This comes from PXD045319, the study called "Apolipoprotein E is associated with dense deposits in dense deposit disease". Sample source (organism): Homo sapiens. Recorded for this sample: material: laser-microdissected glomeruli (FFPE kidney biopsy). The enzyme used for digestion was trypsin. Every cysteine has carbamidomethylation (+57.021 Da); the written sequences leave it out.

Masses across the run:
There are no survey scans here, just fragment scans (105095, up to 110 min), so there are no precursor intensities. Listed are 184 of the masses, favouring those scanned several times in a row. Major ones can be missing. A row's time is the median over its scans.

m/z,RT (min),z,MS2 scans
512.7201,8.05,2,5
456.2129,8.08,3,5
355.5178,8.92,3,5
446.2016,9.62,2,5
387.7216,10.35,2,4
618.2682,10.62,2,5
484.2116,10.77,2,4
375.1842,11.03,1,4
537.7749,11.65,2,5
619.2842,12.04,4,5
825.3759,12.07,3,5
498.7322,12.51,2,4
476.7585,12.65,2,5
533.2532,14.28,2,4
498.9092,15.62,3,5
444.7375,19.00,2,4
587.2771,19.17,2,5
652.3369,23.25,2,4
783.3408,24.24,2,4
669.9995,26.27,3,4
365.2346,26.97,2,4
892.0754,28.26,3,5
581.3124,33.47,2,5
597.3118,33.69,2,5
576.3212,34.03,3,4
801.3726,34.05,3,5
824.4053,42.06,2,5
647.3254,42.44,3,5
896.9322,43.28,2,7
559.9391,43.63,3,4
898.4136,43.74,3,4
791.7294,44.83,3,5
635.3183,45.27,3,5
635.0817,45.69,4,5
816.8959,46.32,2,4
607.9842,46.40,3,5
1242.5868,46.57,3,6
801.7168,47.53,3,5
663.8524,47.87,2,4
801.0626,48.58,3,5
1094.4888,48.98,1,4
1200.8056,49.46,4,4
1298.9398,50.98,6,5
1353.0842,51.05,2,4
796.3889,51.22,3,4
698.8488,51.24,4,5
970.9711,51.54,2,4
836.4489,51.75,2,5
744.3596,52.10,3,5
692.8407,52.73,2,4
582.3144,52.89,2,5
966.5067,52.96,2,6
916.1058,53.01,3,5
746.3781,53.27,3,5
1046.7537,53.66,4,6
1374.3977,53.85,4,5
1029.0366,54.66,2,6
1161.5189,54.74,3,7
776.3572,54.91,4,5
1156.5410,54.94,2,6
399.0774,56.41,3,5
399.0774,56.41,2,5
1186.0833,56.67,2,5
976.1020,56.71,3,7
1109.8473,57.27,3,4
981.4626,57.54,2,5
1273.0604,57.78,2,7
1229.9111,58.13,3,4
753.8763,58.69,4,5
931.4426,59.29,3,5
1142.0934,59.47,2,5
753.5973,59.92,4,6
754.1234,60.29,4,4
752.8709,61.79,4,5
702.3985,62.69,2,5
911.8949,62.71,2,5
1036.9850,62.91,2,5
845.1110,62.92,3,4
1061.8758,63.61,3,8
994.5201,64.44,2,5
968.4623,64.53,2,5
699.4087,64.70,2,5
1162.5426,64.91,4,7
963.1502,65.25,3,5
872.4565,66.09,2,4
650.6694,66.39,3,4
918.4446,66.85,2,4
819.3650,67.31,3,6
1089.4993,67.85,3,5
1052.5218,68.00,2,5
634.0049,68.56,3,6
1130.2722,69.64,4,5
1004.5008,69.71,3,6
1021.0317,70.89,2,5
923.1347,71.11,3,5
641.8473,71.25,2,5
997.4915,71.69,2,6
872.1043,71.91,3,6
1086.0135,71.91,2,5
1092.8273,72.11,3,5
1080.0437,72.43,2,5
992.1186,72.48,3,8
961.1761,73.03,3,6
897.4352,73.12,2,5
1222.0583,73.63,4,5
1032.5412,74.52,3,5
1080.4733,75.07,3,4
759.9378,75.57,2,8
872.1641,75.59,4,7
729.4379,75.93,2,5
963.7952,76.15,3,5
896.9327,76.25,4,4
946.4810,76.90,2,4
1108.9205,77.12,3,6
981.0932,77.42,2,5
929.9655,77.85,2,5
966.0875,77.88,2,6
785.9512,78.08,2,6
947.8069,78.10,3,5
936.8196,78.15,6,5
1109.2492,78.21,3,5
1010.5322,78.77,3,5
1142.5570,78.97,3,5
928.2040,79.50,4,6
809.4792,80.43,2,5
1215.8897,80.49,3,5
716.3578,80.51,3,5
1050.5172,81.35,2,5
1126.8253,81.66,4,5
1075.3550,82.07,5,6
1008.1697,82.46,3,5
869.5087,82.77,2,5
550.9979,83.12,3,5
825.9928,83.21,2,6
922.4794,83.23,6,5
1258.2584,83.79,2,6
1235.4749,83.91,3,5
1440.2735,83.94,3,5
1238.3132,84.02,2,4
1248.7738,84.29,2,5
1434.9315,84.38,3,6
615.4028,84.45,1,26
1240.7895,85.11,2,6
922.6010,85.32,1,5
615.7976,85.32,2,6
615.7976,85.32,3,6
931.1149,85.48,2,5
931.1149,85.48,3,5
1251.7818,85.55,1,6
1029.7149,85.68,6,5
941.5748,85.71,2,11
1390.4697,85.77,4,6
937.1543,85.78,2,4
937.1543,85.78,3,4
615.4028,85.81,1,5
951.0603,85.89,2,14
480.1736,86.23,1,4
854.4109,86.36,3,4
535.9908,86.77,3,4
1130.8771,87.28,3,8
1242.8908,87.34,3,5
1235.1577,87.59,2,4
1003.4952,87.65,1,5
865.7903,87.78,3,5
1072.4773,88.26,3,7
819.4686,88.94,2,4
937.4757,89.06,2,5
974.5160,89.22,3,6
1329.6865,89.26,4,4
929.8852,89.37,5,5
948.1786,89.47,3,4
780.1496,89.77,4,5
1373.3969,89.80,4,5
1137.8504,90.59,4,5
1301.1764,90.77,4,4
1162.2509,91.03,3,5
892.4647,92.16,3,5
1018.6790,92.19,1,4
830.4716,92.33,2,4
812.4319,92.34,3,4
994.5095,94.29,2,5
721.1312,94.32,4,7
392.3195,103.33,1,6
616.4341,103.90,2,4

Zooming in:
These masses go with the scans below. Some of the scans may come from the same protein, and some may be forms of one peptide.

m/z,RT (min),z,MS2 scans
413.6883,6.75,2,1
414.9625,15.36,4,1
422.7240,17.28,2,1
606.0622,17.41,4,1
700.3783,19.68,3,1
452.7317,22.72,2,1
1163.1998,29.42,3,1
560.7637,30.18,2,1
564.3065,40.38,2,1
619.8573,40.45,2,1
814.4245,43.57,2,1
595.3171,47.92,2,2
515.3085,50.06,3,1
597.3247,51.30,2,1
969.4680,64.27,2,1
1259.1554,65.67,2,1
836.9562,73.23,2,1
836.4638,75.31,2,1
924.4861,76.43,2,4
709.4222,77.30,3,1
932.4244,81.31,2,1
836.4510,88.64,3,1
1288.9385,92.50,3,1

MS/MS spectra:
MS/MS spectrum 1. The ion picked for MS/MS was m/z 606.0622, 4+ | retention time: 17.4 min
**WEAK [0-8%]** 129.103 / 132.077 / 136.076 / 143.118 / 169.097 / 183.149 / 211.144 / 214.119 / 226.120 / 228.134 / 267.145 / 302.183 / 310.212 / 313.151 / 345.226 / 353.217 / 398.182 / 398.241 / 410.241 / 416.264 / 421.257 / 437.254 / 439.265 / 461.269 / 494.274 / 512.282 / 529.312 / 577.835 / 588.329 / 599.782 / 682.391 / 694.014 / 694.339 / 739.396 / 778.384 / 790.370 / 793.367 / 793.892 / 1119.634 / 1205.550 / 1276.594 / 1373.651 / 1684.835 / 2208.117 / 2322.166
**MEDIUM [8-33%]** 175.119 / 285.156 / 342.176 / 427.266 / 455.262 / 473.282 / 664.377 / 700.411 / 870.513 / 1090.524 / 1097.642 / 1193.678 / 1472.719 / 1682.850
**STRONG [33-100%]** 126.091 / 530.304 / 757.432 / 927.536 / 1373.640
Suggested sequence: VNKPYHPLVPADSGRPTGGSTDR
ID confidence: high
Ion assignments:
  136.076 imm Y
  175.119 y1
  214.119 b2
  310.212 int. PLV
  313.151 int. PTGG
  398.182 int. PYH
  421.257 b4-H2O
  439.265 b4
  694.014 y20^3
  739.396 b6
  790.370 y8
  1090.524 y11
  1205.550 y12
  1276.594 y13
  1373.640 y14
  1472.719 y15
  1682.850 y17
  2208.117 y21
  2322.166 y22

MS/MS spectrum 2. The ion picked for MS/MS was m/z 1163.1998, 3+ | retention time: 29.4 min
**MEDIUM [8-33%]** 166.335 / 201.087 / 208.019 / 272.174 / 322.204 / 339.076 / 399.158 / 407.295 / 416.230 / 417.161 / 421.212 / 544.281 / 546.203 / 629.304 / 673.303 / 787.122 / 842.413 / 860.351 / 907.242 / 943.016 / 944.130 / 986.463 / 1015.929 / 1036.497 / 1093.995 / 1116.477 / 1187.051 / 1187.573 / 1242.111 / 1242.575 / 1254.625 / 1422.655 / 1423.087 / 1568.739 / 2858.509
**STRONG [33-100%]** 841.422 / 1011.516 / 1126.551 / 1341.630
Suggested sequence: VSEEAESQQQWDTSKGEQVSQN(deam)GLPAEQGSPR
ID confidence: fairly high
Ion assignments:
  201.087 int. EA
  272.174 y2
  416.230 y4
  417.161 int. SEEA
  421.212 y8^2
  544.281 y5
  841.422 y8
  860.351 b8
  1011.516 y10
  1015.929 b18-NH3^2
  1116.477 b10
  1126.551 y11
  1254.625 y12
  1341.630 y13
  1568.739 y15

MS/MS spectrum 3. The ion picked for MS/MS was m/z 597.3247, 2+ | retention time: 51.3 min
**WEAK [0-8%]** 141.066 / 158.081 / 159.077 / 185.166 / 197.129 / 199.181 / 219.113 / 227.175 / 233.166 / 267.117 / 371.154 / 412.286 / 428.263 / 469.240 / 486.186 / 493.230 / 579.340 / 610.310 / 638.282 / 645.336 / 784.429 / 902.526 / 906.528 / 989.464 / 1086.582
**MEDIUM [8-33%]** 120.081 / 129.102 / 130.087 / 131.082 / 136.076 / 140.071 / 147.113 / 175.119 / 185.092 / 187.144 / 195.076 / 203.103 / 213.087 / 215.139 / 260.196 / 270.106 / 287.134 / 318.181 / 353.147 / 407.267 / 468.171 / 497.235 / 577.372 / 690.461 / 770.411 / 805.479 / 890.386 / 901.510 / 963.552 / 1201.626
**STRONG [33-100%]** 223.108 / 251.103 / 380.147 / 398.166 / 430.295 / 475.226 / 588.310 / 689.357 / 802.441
Suggested sequence: ETGTDLGIFIK
ID confidence: high
Ion assignments:
  120.081 imm F
  129.102 y1-H2O
  130.087 y1-NH3
  147.113 y1
  203.103 a2
  213.087 b2-H2O
  260.196 y2
  270.106 b3-H2O
  318.181 int. GIF
  371.154 b4-H2O
  407.267 y3
  486.186 b5-H2O
  577.372 y5
  588.310 prec-H2O^2
  690.461 y6
  805.479 y7
  906.528 y8
  963.552 y9

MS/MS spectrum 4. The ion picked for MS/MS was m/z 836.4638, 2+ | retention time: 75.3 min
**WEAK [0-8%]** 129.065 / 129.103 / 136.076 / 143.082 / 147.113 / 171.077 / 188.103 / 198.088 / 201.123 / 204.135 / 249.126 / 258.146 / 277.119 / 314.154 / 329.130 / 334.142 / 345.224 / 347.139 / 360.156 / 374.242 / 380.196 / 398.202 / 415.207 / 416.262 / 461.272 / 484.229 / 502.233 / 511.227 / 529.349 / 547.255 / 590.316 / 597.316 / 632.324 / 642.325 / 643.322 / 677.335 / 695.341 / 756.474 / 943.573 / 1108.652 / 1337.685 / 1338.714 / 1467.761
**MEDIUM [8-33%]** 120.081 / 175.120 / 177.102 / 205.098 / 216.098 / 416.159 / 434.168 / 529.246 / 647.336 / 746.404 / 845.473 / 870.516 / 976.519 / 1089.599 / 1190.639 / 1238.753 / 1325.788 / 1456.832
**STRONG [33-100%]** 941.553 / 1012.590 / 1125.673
Suggested sequence: NTMSLLAANNLLAGLR
ID confidence: high
Ion assignments:
  129.065 int. AG
  143.082 int. AA
  175.120 y1
  188.103 a2
  198.088 b2-H2O
  201.123 int. SL
  216.098 b2
  329.130 b3-H2O
  345.224 y3
  347.139 b3
  416.159 b4-H2O
  416.262 y4
  434.168 b4
  529.246 b5-H2O
  529.349 y5
  547.255 b5
  642.325 b6-H2O
  756.474 y7
  870.516 y8
  941.553 y9
  1012.590 y10
  1108.652 y11-NH3
  1125.673 y11
  1238.753 y12
  1325.788 y13
  1456.832 y14
Further peaks fit a co-eluting peptide: GFEFTLMVVGESGLGK/2 at m/z 835.93, with y1 147.113, y2 204.135, b2 205.098, b3 334.142, y4 374.242, y5 461.272, y6 590.316, y7 647.336, b6 695.341, y8 746.404, y9 845.473, y10 976.519, y11 1089.599, y12 1190.639

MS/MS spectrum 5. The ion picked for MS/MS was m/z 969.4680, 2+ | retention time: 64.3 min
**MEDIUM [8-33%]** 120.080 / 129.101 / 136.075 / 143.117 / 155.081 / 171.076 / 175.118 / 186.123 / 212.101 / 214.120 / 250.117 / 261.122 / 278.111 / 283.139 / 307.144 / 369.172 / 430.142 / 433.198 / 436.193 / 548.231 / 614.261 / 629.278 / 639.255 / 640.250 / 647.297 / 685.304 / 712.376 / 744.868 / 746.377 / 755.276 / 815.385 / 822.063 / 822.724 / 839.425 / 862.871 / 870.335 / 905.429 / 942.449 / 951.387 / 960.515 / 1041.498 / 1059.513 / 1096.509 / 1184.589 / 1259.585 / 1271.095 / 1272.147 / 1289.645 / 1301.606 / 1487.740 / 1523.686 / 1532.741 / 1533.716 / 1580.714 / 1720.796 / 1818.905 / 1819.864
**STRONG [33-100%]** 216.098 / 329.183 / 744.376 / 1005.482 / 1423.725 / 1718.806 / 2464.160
Suggested sequence: unidentified

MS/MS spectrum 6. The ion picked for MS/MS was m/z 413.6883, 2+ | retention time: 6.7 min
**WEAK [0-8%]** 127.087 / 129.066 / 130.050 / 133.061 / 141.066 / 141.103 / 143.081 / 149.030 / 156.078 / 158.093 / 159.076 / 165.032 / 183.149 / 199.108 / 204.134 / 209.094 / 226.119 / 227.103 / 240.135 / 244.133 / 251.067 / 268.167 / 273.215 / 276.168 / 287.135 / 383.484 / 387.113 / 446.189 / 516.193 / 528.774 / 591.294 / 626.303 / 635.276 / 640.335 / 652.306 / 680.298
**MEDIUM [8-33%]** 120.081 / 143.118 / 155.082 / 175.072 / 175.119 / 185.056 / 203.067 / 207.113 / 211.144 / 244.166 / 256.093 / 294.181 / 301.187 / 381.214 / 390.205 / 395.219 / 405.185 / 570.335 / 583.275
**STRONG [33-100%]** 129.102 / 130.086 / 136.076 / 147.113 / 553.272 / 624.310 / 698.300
Suggested sequence: DSAYNTR
ID confidence: high
Ion assignments:
  136.076 imm Y
  158.093 y1-NH3
  175.072 a2
  175.119 y1
  185.056 b2-H2O
  203.067 b2
  256.093 b3-H2O
  276.168 y2
  390.205 y3
  553.272 y4
  624.310 y5
Further peaks fit a co-eluting peptide: KDSDSFK/2 at m/z 413.70, with y1 147.113, y2 294.181, y3 381.214, b4 446.189, y5 583.275, y6 698.300

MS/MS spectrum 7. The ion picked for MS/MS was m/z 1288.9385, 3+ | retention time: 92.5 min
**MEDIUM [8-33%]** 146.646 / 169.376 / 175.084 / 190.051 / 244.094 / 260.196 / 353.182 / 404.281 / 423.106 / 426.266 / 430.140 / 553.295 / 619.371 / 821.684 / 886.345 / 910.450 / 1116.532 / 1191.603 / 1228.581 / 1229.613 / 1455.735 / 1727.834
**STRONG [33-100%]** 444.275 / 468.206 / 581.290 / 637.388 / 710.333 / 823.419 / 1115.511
Suggested sequence: (pyro)-QIQDLELSSVEVDPCGDAQAAAEGAVLGLYEYDDLK
ID confidence: fairly high
Ion assignments:
  244.094 int. QD
  260.196 y2
  353.182 b3
  430.140 int. DPCG
  468.206 b4
  553.295 a5
  581.290 b5
  710.333 b6
  823.419 b7
  910.450 b8
  1115.511 y9
  1455.735 y13

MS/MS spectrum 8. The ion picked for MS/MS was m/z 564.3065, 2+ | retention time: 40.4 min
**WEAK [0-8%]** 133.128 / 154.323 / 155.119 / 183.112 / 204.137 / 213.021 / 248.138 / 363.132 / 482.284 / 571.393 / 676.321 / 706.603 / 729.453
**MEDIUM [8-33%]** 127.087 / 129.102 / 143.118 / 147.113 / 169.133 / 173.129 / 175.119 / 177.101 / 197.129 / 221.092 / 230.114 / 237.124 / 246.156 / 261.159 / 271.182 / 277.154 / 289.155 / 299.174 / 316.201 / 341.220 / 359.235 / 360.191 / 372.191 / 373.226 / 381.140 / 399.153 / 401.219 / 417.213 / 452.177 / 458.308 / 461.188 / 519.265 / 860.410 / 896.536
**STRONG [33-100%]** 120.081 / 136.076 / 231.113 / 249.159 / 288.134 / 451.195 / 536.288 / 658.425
Suggested sequence: (pyro)-QGETASLVIAR
ID confidence: fairly high
Ion assignments:
  175.119 y1
  246.156 y2
  381.140 b4-H2O
  399.153 b4
  452.177 b5-H2O
  458.308 y4
  571.393 y5
  658.425 y6

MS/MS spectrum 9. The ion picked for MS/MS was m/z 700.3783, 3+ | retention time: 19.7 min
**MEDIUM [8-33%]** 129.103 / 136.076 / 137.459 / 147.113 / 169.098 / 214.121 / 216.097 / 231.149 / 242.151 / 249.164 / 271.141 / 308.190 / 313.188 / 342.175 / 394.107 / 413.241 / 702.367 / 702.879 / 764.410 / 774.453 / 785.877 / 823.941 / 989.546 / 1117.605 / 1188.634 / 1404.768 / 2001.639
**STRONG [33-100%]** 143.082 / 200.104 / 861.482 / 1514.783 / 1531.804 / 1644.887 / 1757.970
Suggested sequence: AAAQLLQSQAQQSGAQQTK(me)K
ID confidence: medium
Ion assignments:
  129.103 y1-H2O
  143.082 b2
  147.113 y1
  200.104 int. AQ
  214.121 b3
  242.151 int. QL
  271.141 int. AAQ
  313.188 int. AQL
  342.175 b4
  702.367 y13^2
  774.453 y7
  861.482 y8
  989.546 y9
  1117.605 y10
  1188.634 y11
  1514.783 y14-NH3
  1531.804 y14
  1644.887 y15
  1757.970 y16

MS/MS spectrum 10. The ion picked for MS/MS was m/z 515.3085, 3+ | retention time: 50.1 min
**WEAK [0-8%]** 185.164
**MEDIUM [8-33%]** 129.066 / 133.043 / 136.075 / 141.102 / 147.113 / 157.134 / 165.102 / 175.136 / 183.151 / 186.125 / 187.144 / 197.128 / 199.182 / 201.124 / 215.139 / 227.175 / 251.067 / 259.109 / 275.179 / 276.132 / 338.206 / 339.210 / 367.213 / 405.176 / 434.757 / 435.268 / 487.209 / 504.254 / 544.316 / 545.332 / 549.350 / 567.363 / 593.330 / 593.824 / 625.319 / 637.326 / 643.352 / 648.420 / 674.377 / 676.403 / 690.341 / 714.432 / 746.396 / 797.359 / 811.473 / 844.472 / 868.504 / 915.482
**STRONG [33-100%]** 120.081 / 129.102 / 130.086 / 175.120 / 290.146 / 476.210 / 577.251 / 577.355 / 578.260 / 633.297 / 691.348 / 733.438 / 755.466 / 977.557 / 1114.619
Suggested sequence: (pyro)-QVRPIVGPFHAVLK
ID confidence: high
Ion assignments:
  120.081 imm F
  129.102 y1-H2O
  130.086 y1-NH3
  147.113 y1
  339.210 a3
  367.213 b3
  434.757 y8^2
  549.350 a5
  567.363 y5
  577.355 b5
  593.330 b11^2
  714.432 y6
  733.438 b7
  811.473 y7
  868.504 y8
  977.557 b9
  1114.619 b10

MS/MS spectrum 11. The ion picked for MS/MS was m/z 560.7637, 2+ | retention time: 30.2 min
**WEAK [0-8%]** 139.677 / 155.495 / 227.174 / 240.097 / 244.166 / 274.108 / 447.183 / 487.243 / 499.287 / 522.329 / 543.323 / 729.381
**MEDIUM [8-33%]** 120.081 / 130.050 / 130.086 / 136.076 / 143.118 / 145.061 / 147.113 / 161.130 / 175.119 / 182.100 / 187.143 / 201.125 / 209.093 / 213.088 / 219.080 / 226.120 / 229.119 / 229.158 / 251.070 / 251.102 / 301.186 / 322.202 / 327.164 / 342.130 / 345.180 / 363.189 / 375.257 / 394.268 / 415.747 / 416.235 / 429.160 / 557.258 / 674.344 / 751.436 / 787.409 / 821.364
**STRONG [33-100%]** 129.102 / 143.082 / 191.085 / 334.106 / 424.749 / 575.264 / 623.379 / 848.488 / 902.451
Suggested sequence: SMDLVPDESK
ID confidence: high
Ion assignments:
  129.102 y1-H2O
  130.086 y1-NH3
  147.113 y1
  191.085 a2
  219.080 b2
  334.106 b3
  342.130 int. PDE
  345.180 y3-H2O
  363.189 y3
  429.160 int. PDES
  447.183 b4
  557.258 y5-H2O
  575.264 y5
  674.344 y6
  787.409 y7
  902.451 y8

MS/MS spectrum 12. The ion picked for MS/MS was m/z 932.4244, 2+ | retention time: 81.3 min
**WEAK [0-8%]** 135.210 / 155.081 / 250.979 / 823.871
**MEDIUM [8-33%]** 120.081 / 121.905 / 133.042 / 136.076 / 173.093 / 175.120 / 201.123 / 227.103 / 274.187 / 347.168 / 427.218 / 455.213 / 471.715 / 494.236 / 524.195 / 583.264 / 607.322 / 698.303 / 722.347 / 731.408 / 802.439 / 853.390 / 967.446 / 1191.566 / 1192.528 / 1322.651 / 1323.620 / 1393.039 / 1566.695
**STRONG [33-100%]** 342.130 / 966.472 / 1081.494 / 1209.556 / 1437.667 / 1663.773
Suggested sequence: EAPEDIQDLMDIFGDR
ID confidence: high
Ion assignments:
  120.081 imm F
  173.093 a2
  175.120 y1
  227.103 int. PE
  342.130 int. PED
  347.168 y3
  455.213 int. PEDI
  494.236 y4
  524.195 b5-H2O
  607.322 y5
  698.303 int. PEDIQD
  722.347 y6
  823.871 y14-NH3^2
  853.390 y7
  966.472 y8
  1081.494 y9
  1192.528 y10-NH3
  1209.556 y10
  1322.651 y11
  1437.667 y12
  1566.695 y13
  1663.773 y14

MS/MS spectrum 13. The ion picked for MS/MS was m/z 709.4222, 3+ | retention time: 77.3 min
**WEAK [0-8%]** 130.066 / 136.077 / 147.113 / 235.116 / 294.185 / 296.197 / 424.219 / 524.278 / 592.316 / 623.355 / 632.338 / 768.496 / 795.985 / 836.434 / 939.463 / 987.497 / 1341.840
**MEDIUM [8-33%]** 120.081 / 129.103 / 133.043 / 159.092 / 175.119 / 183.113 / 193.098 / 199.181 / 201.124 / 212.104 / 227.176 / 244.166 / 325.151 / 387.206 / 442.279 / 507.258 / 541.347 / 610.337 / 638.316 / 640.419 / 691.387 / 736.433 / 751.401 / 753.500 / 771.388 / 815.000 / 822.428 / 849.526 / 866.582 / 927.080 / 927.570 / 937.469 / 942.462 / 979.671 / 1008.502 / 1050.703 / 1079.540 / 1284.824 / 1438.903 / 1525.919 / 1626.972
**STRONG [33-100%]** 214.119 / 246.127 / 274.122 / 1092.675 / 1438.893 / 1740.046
Suggested sequence: CILLTSPGPHALLLVVPLGR
ID confidence: high
Ion assignments:
  133.043 a1
  175.119 y1
  199.181 int. IL-CO
  227.176 int. IL
  246.127 a2
  274.122 b2
  296.197 int. VVP
  387.206 b3
  442.279 y4
  541.347 y5
  640.419 y6
  753.500 y7
  866.582 y8
  927.080 y18^2
  979.671 y9
  1050.703 y10
  1284.824 y12
  1341.840 y13
  1438.893 y14
  1525.919 y15
  1626.972 y16
  1740.046 y17

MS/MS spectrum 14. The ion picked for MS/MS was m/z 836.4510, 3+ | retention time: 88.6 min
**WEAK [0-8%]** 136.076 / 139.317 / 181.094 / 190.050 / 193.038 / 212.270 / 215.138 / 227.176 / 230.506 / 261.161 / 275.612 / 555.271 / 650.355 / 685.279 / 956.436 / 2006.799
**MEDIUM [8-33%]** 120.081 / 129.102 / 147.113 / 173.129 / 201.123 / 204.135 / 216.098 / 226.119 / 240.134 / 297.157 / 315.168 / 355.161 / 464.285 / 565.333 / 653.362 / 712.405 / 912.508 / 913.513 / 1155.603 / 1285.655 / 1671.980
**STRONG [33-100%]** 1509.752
Suggested sequence: VTNVGSLLLTPQENESLFTFLGK
ID confidence: fairly high
Ion assignments:
  120.081 imm F
  129.102 y1-H2O
  147.113 y1
  173.129 a2
  201.123 b2
  204.135 y2
  215.138 int. LT
  216.098 int. TN
  226.119 int. PQ
  227.176 int. LL
  261.161 int. LF
  297.157 b3-H2O
  315.168 b3
  355.161 int. PQE
  464.285 y4
  565.333 y5
  653.362 b7-H2O
  685.279 int. PQENES
  712.405 y6
  912.508 y8
  913.513 y8+i
  1155.603 y10
  1509.752 y13

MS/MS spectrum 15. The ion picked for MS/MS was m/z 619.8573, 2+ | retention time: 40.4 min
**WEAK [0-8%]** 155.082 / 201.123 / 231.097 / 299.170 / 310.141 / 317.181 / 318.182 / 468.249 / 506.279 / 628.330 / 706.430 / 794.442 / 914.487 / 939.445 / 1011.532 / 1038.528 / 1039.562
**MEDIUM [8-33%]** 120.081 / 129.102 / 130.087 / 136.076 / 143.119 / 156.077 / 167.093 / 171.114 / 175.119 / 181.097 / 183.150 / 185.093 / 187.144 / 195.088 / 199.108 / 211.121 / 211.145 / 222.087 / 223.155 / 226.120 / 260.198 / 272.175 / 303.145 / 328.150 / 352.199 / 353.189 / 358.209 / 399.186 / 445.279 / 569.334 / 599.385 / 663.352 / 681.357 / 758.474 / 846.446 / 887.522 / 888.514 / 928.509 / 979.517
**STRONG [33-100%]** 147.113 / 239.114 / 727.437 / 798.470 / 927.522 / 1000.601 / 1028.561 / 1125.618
Suggested sequence: no reliable match

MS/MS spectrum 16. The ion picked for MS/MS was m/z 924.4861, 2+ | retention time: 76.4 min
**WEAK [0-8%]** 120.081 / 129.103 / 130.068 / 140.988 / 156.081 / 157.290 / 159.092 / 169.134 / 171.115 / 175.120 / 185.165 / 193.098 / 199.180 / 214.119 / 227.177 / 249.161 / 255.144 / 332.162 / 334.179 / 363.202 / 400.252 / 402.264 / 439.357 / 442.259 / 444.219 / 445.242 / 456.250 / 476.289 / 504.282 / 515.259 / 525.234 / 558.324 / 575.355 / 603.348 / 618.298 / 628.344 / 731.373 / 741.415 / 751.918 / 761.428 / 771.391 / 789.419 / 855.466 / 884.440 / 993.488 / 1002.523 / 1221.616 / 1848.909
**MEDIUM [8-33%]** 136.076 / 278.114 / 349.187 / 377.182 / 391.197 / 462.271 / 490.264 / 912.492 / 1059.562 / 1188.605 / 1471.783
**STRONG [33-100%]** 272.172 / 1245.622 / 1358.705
Suggested sequence: VGGYILGEFGNLIAGDPR
ID confidence: high
Ion assignments:
  120.081 imm F
  129.103 a2
  136.076 imm Y
  175.120 y1
  199.180 int. IL-CO
  214.119 b3
  227.177 int. IL
  255.144 y2-NH3
  272.172 y2
  278.114 int. GGY
  334.179 int. GYI
  349.187 a4
  377.182 b4
  391.197 int. GGYI
  444.219 y4
  462.271 a5
  490.264 b5
  515.259 y5
  575.355 a6
  603.348 b6
  628.344 y6
  741.415 y7
  771.391 b8-H2O
  789.419 b8
  855.466 y8
  912.492 y9
  993.488 b10
  1059.562 y10
  1188.605 y11
  1245.622 y12
  1358.705 y13
  1471.783 y14

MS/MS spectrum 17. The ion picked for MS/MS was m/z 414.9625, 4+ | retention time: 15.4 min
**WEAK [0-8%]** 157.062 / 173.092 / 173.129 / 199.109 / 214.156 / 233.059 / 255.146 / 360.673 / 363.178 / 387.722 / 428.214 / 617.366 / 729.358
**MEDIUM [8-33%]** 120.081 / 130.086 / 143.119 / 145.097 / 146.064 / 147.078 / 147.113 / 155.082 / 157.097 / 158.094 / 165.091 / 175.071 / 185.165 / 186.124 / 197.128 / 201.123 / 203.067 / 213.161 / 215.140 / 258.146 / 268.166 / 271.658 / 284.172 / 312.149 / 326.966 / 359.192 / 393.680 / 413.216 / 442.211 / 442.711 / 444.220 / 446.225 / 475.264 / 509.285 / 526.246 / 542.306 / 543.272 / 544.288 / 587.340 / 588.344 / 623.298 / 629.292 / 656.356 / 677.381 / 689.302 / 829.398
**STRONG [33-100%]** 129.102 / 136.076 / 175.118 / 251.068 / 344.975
Suggested sequence: YPQHYPPPPAPQHK
ID confidence: high
Ion assignments:
  129.102 y1-H2O
  130.086 y1-NH3
  136.076 imm Y
  147.113 y1
  255.146 y4^2
  284.172 y2
  387.722 y7^2
  393.680 b6^2
  442.211 b7^2
  442.711 b7^2+i
  509.285 y4
  526.246 b4
  623.298 b11^2
  677.381 y6
  689.302 b5

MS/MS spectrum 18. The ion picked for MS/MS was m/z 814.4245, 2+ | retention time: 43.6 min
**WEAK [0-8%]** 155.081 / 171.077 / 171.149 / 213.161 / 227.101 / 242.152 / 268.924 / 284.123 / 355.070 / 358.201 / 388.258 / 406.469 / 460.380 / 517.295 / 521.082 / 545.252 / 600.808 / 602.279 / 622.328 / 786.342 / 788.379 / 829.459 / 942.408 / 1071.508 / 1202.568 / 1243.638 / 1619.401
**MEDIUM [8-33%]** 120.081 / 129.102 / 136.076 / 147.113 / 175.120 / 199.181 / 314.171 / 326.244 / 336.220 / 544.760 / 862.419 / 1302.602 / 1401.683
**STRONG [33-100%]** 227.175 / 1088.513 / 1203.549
Suggested sequence: LLVVDPETDEQ(deam)LQK
ID confidence: fairly high
Competing matches: LLVVDPETDEQLQ(deam)K (very low)
Ion assignments, taking the likeliest candidate:
  129.102 y1-H2O
  147.113 y1
  199.181 a2
  213.161 int. LV
  227.101 int. PE
  227.175 b2
  242.152 int. LQ
  314.171 int. VVD
  326.244 b3
  388.258 y3
  517.295 y4
  544.760 y9^2
  602.279 y10^2
  862.419 y7
  1088.513 y9
  1203.549 y10
  1302.602 y11
  1401.683 y12

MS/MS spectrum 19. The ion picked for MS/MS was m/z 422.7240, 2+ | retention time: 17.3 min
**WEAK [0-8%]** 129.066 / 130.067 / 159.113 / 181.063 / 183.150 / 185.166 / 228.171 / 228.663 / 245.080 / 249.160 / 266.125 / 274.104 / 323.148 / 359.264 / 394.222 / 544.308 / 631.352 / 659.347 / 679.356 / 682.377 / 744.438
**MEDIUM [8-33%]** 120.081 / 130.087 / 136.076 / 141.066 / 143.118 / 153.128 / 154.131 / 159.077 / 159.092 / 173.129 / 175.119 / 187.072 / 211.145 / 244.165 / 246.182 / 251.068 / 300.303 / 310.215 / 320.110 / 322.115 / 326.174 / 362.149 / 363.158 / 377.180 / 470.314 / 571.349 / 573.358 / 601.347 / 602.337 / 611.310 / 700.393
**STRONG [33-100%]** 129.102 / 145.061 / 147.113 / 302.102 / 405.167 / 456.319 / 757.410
Suggested sequence: SGEDPLVK
ID confidence: high
Ion assignments:
  129.102 y1-H2O
  130.087 y1-NH3
  145.061 b2
  147.113 y1
  228.171 y2-H2O
  228.663 y4^2
  246.182 y2
  274.104 b3
  310.215 int. PLV
  326.174 int. DPL
  359.264 y3
  456.319 y4
  571.349 y5
  682.377 y6-H2O
  700.393 y6
  757.410 y7

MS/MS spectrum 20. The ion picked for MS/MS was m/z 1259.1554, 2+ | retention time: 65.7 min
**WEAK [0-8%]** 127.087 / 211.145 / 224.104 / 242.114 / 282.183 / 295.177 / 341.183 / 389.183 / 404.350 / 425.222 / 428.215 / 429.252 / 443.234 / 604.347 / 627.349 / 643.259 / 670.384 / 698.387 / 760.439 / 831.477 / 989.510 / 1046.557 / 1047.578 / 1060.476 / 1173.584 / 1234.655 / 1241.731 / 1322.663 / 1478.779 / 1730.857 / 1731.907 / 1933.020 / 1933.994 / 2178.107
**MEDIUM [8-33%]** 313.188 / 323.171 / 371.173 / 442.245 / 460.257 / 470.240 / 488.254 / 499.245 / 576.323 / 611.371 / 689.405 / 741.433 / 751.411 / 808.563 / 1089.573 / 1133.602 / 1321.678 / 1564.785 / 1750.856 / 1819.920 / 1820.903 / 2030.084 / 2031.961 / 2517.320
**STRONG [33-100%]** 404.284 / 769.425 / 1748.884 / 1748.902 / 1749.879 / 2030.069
Suggested sequence: GPSVFPLAPSSK(fo)STSGGTAALGCLVK
ID confidence: fairly high
Ion assignments:
  127.087 a2
  224.104 b3-H2O
  242.114 b3
  282.183 int. PLA
  313.188 a4
  323.171 b4-H2O
  341.183 b4
  428.215 int. PSSK(fo)
  429.252 int. FPLA
  460.257 a5
  470.240 b5-H2O
  488.254 b5
  576.323 y5
  689.405 y6
  698.387 b7
  741.433 a8
  751.411 b8-H2O
  760.439 y7
  769.425 b8
  831.477 y8
  1046.557 y11
  1133.602 y12
  1234.655 y13
  1321.678 y14
  1564.785 y16
  1730.857 y18-H2O
  1748.884 y18
  1749.879 y18+i
  1819.920 y19
  1933.020 y20
  2030.069 y21
  2517.320 prec

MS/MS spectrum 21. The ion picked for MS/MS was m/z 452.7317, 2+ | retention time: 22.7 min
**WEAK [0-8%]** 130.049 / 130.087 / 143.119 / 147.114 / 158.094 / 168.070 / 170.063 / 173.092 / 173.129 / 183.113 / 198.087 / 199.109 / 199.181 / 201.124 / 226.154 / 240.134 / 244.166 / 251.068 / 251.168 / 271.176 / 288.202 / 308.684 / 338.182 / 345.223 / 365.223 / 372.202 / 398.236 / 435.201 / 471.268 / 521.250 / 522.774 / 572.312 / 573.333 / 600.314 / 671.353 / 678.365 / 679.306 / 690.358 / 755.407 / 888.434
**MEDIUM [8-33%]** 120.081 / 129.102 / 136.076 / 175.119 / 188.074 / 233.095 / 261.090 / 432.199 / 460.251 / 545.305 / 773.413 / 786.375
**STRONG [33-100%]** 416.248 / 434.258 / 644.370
Suggested sequence: MEVEQLR
ID confidence: fairly high
Ion assignments:
  158.094 y1-NH3
  175.119 y1
  233.095 a2
  261.090 b2
  271.176 y2-NH3
  288.202 y2
  545.305 y4
  644.370 y5
  755.407 y6-H2O
  773.413 y6

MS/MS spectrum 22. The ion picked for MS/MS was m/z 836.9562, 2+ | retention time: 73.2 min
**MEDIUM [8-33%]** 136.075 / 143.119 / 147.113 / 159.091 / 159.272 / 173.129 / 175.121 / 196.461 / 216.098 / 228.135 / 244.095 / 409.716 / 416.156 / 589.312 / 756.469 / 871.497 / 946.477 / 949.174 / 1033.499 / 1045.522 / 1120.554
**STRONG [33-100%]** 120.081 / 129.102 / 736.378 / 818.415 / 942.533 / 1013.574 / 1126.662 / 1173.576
Compared with scan 4, the neutral mass is about 0.98 Da heavier. Shared peaks include that scan's b2, y1 and y7. Moved by the same mass: that scan's y8 to 871.497, y9 to 942.533, y10 to 1013.574, y11 to 1126.662.
Suggested sequence: NTMSLLAAN(deam)NLLAGLR
ID confidence: fairly high
Ion assignments:
  175.121 y1
  216.098 b2
  416.156 b4-H2O
  756.469 y7
  871.497 y8
  942.533 y9
  1013.574 y10
  1126.662 y11

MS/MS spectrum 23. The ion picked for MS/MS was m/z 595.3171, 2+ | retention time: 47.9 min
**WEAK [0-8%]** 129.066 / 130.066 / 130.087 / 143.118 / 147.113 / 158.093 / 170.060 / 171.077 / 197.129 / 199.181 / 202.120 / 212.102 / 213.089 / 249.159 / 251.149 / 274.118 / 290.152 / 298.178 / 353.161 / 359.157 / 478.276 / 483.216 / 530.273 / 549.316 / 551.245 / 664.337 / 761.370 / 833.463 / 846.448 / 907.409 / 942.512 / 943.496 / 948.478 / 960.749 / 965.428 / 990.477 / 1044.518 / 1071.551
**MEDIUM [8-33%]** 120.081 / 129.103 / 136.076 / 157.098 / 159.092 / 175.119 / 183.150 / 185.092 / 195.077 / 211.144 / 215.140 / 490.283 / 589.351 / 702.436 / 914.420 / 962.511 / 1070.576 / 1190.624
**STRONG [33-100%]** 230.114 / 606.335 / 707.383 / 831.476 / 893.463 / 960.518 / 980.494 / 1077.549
Suggested sequence: TQEELVAMLR
ID confidence: high
Ion assignments:
  158.093 y1-NH3
  175.119 y1
  202.120 a2
  212.102 b2-H2O
  213.089 b2-NH3
  230.114 b2
  359.157 b3
  490.283 y4
  589.351 y5
  702.436 y6
  831.476 y7
  942.512 y8-H2O
  943.496 y8-NH3
  960.518 y8
  1070.576 y9-H2O
  1071.551 y9-NH3

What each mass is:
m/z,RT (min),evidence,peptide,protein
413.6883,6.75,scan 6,DSAYNTR,ITGA1
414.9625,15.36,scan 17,YPQHYPPPPAPQHK,PARD3B
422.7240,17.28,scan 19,SGEDPLVK,GNG11 (or a close relative)
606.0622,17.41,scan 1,VNKPYHPLVPADSGRPTGGSTDR,PARD3B
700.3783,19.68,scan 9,AAAQLLQSQAQQSGAQQTK(me)K (uncertain),"SEPTIN11, if the peptide is right"
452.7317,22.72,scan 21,MEVEQLR,GNG11
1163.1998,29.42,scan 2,VSEEAESQQQWDTSKGEQVSQN(deam)GLPAEQGSPR,SPTBN1
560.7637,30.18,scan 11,SMDLVPDESK,PARD3B
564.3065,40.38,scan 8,(pyro)-QGETASLVIAR,PARD3B
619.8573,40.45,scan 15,no label,-
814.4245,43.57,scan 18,LLVVDPETDEQ(deam)LQK (site uncertain),NHERF1
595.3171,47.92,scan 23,TQEELVAMLR,PARD3B
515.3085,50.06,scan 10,(pyro)-QVRPIVGPFHAVLK,FBLN1
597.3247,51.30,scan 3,ETGTDLGIFIK,PARD3B
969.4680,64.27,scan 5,no label,-
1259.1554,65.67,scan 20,GPSVFPLAPSSK(fo)STSGGTAALGCLVK,Immunoglobulin gamma-1 heavy chain (P0DOX5) (or a close relative)
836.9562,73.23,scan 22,NTMSLLAAN(deam)NLLAGLR,GRHPR
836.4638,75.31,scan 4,NTMSLLAANNLLAGLR,GRHPR
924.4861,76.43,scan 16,VGGYILGEFGNLIAGDPR,AP2A1 (or a close relative)
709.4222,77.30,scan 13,CILLTSPGPHALLLVVPLGR,GIMAP4
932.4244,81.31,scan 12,EAPEDIQDLMDIFGDR,GIMAP4
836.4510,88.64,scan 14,VTNVGSLLLTPQENESLFTFLGK,WASL
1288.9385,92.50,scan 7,(pyro)-QIQDLELSSVEVDPCGDAQAAAEGAVLGLYEYDDLK,LAP3

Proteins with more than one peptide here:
- Scans 1, 3, 8, 11, 17 and 23: 6 peptides of Partitioning defective 3 homolog B (PARD3B, Q8TEW8). These scans cover residues 445-454, 458-468, 520-530, 710-719, 1003-1025 and 1139-1152 of its 1205 residues.
- Scans 12 and 13: 2 peptides of GTPase IMAP family member 4 (GIMAP4, Q9NUV9). These scans cover residues 106-125 and 170-185 of its 329 residues.
- Scans 19 and 21: 2 peptides of Guanine nucleotide-binding protein G(I)/G(S)/G(O) subunit gamma-11 (GNG11, P61952). These scans cover residues 17-23 and 48-55 of its 73 residues. 1 of the peptides could also come from a close relative.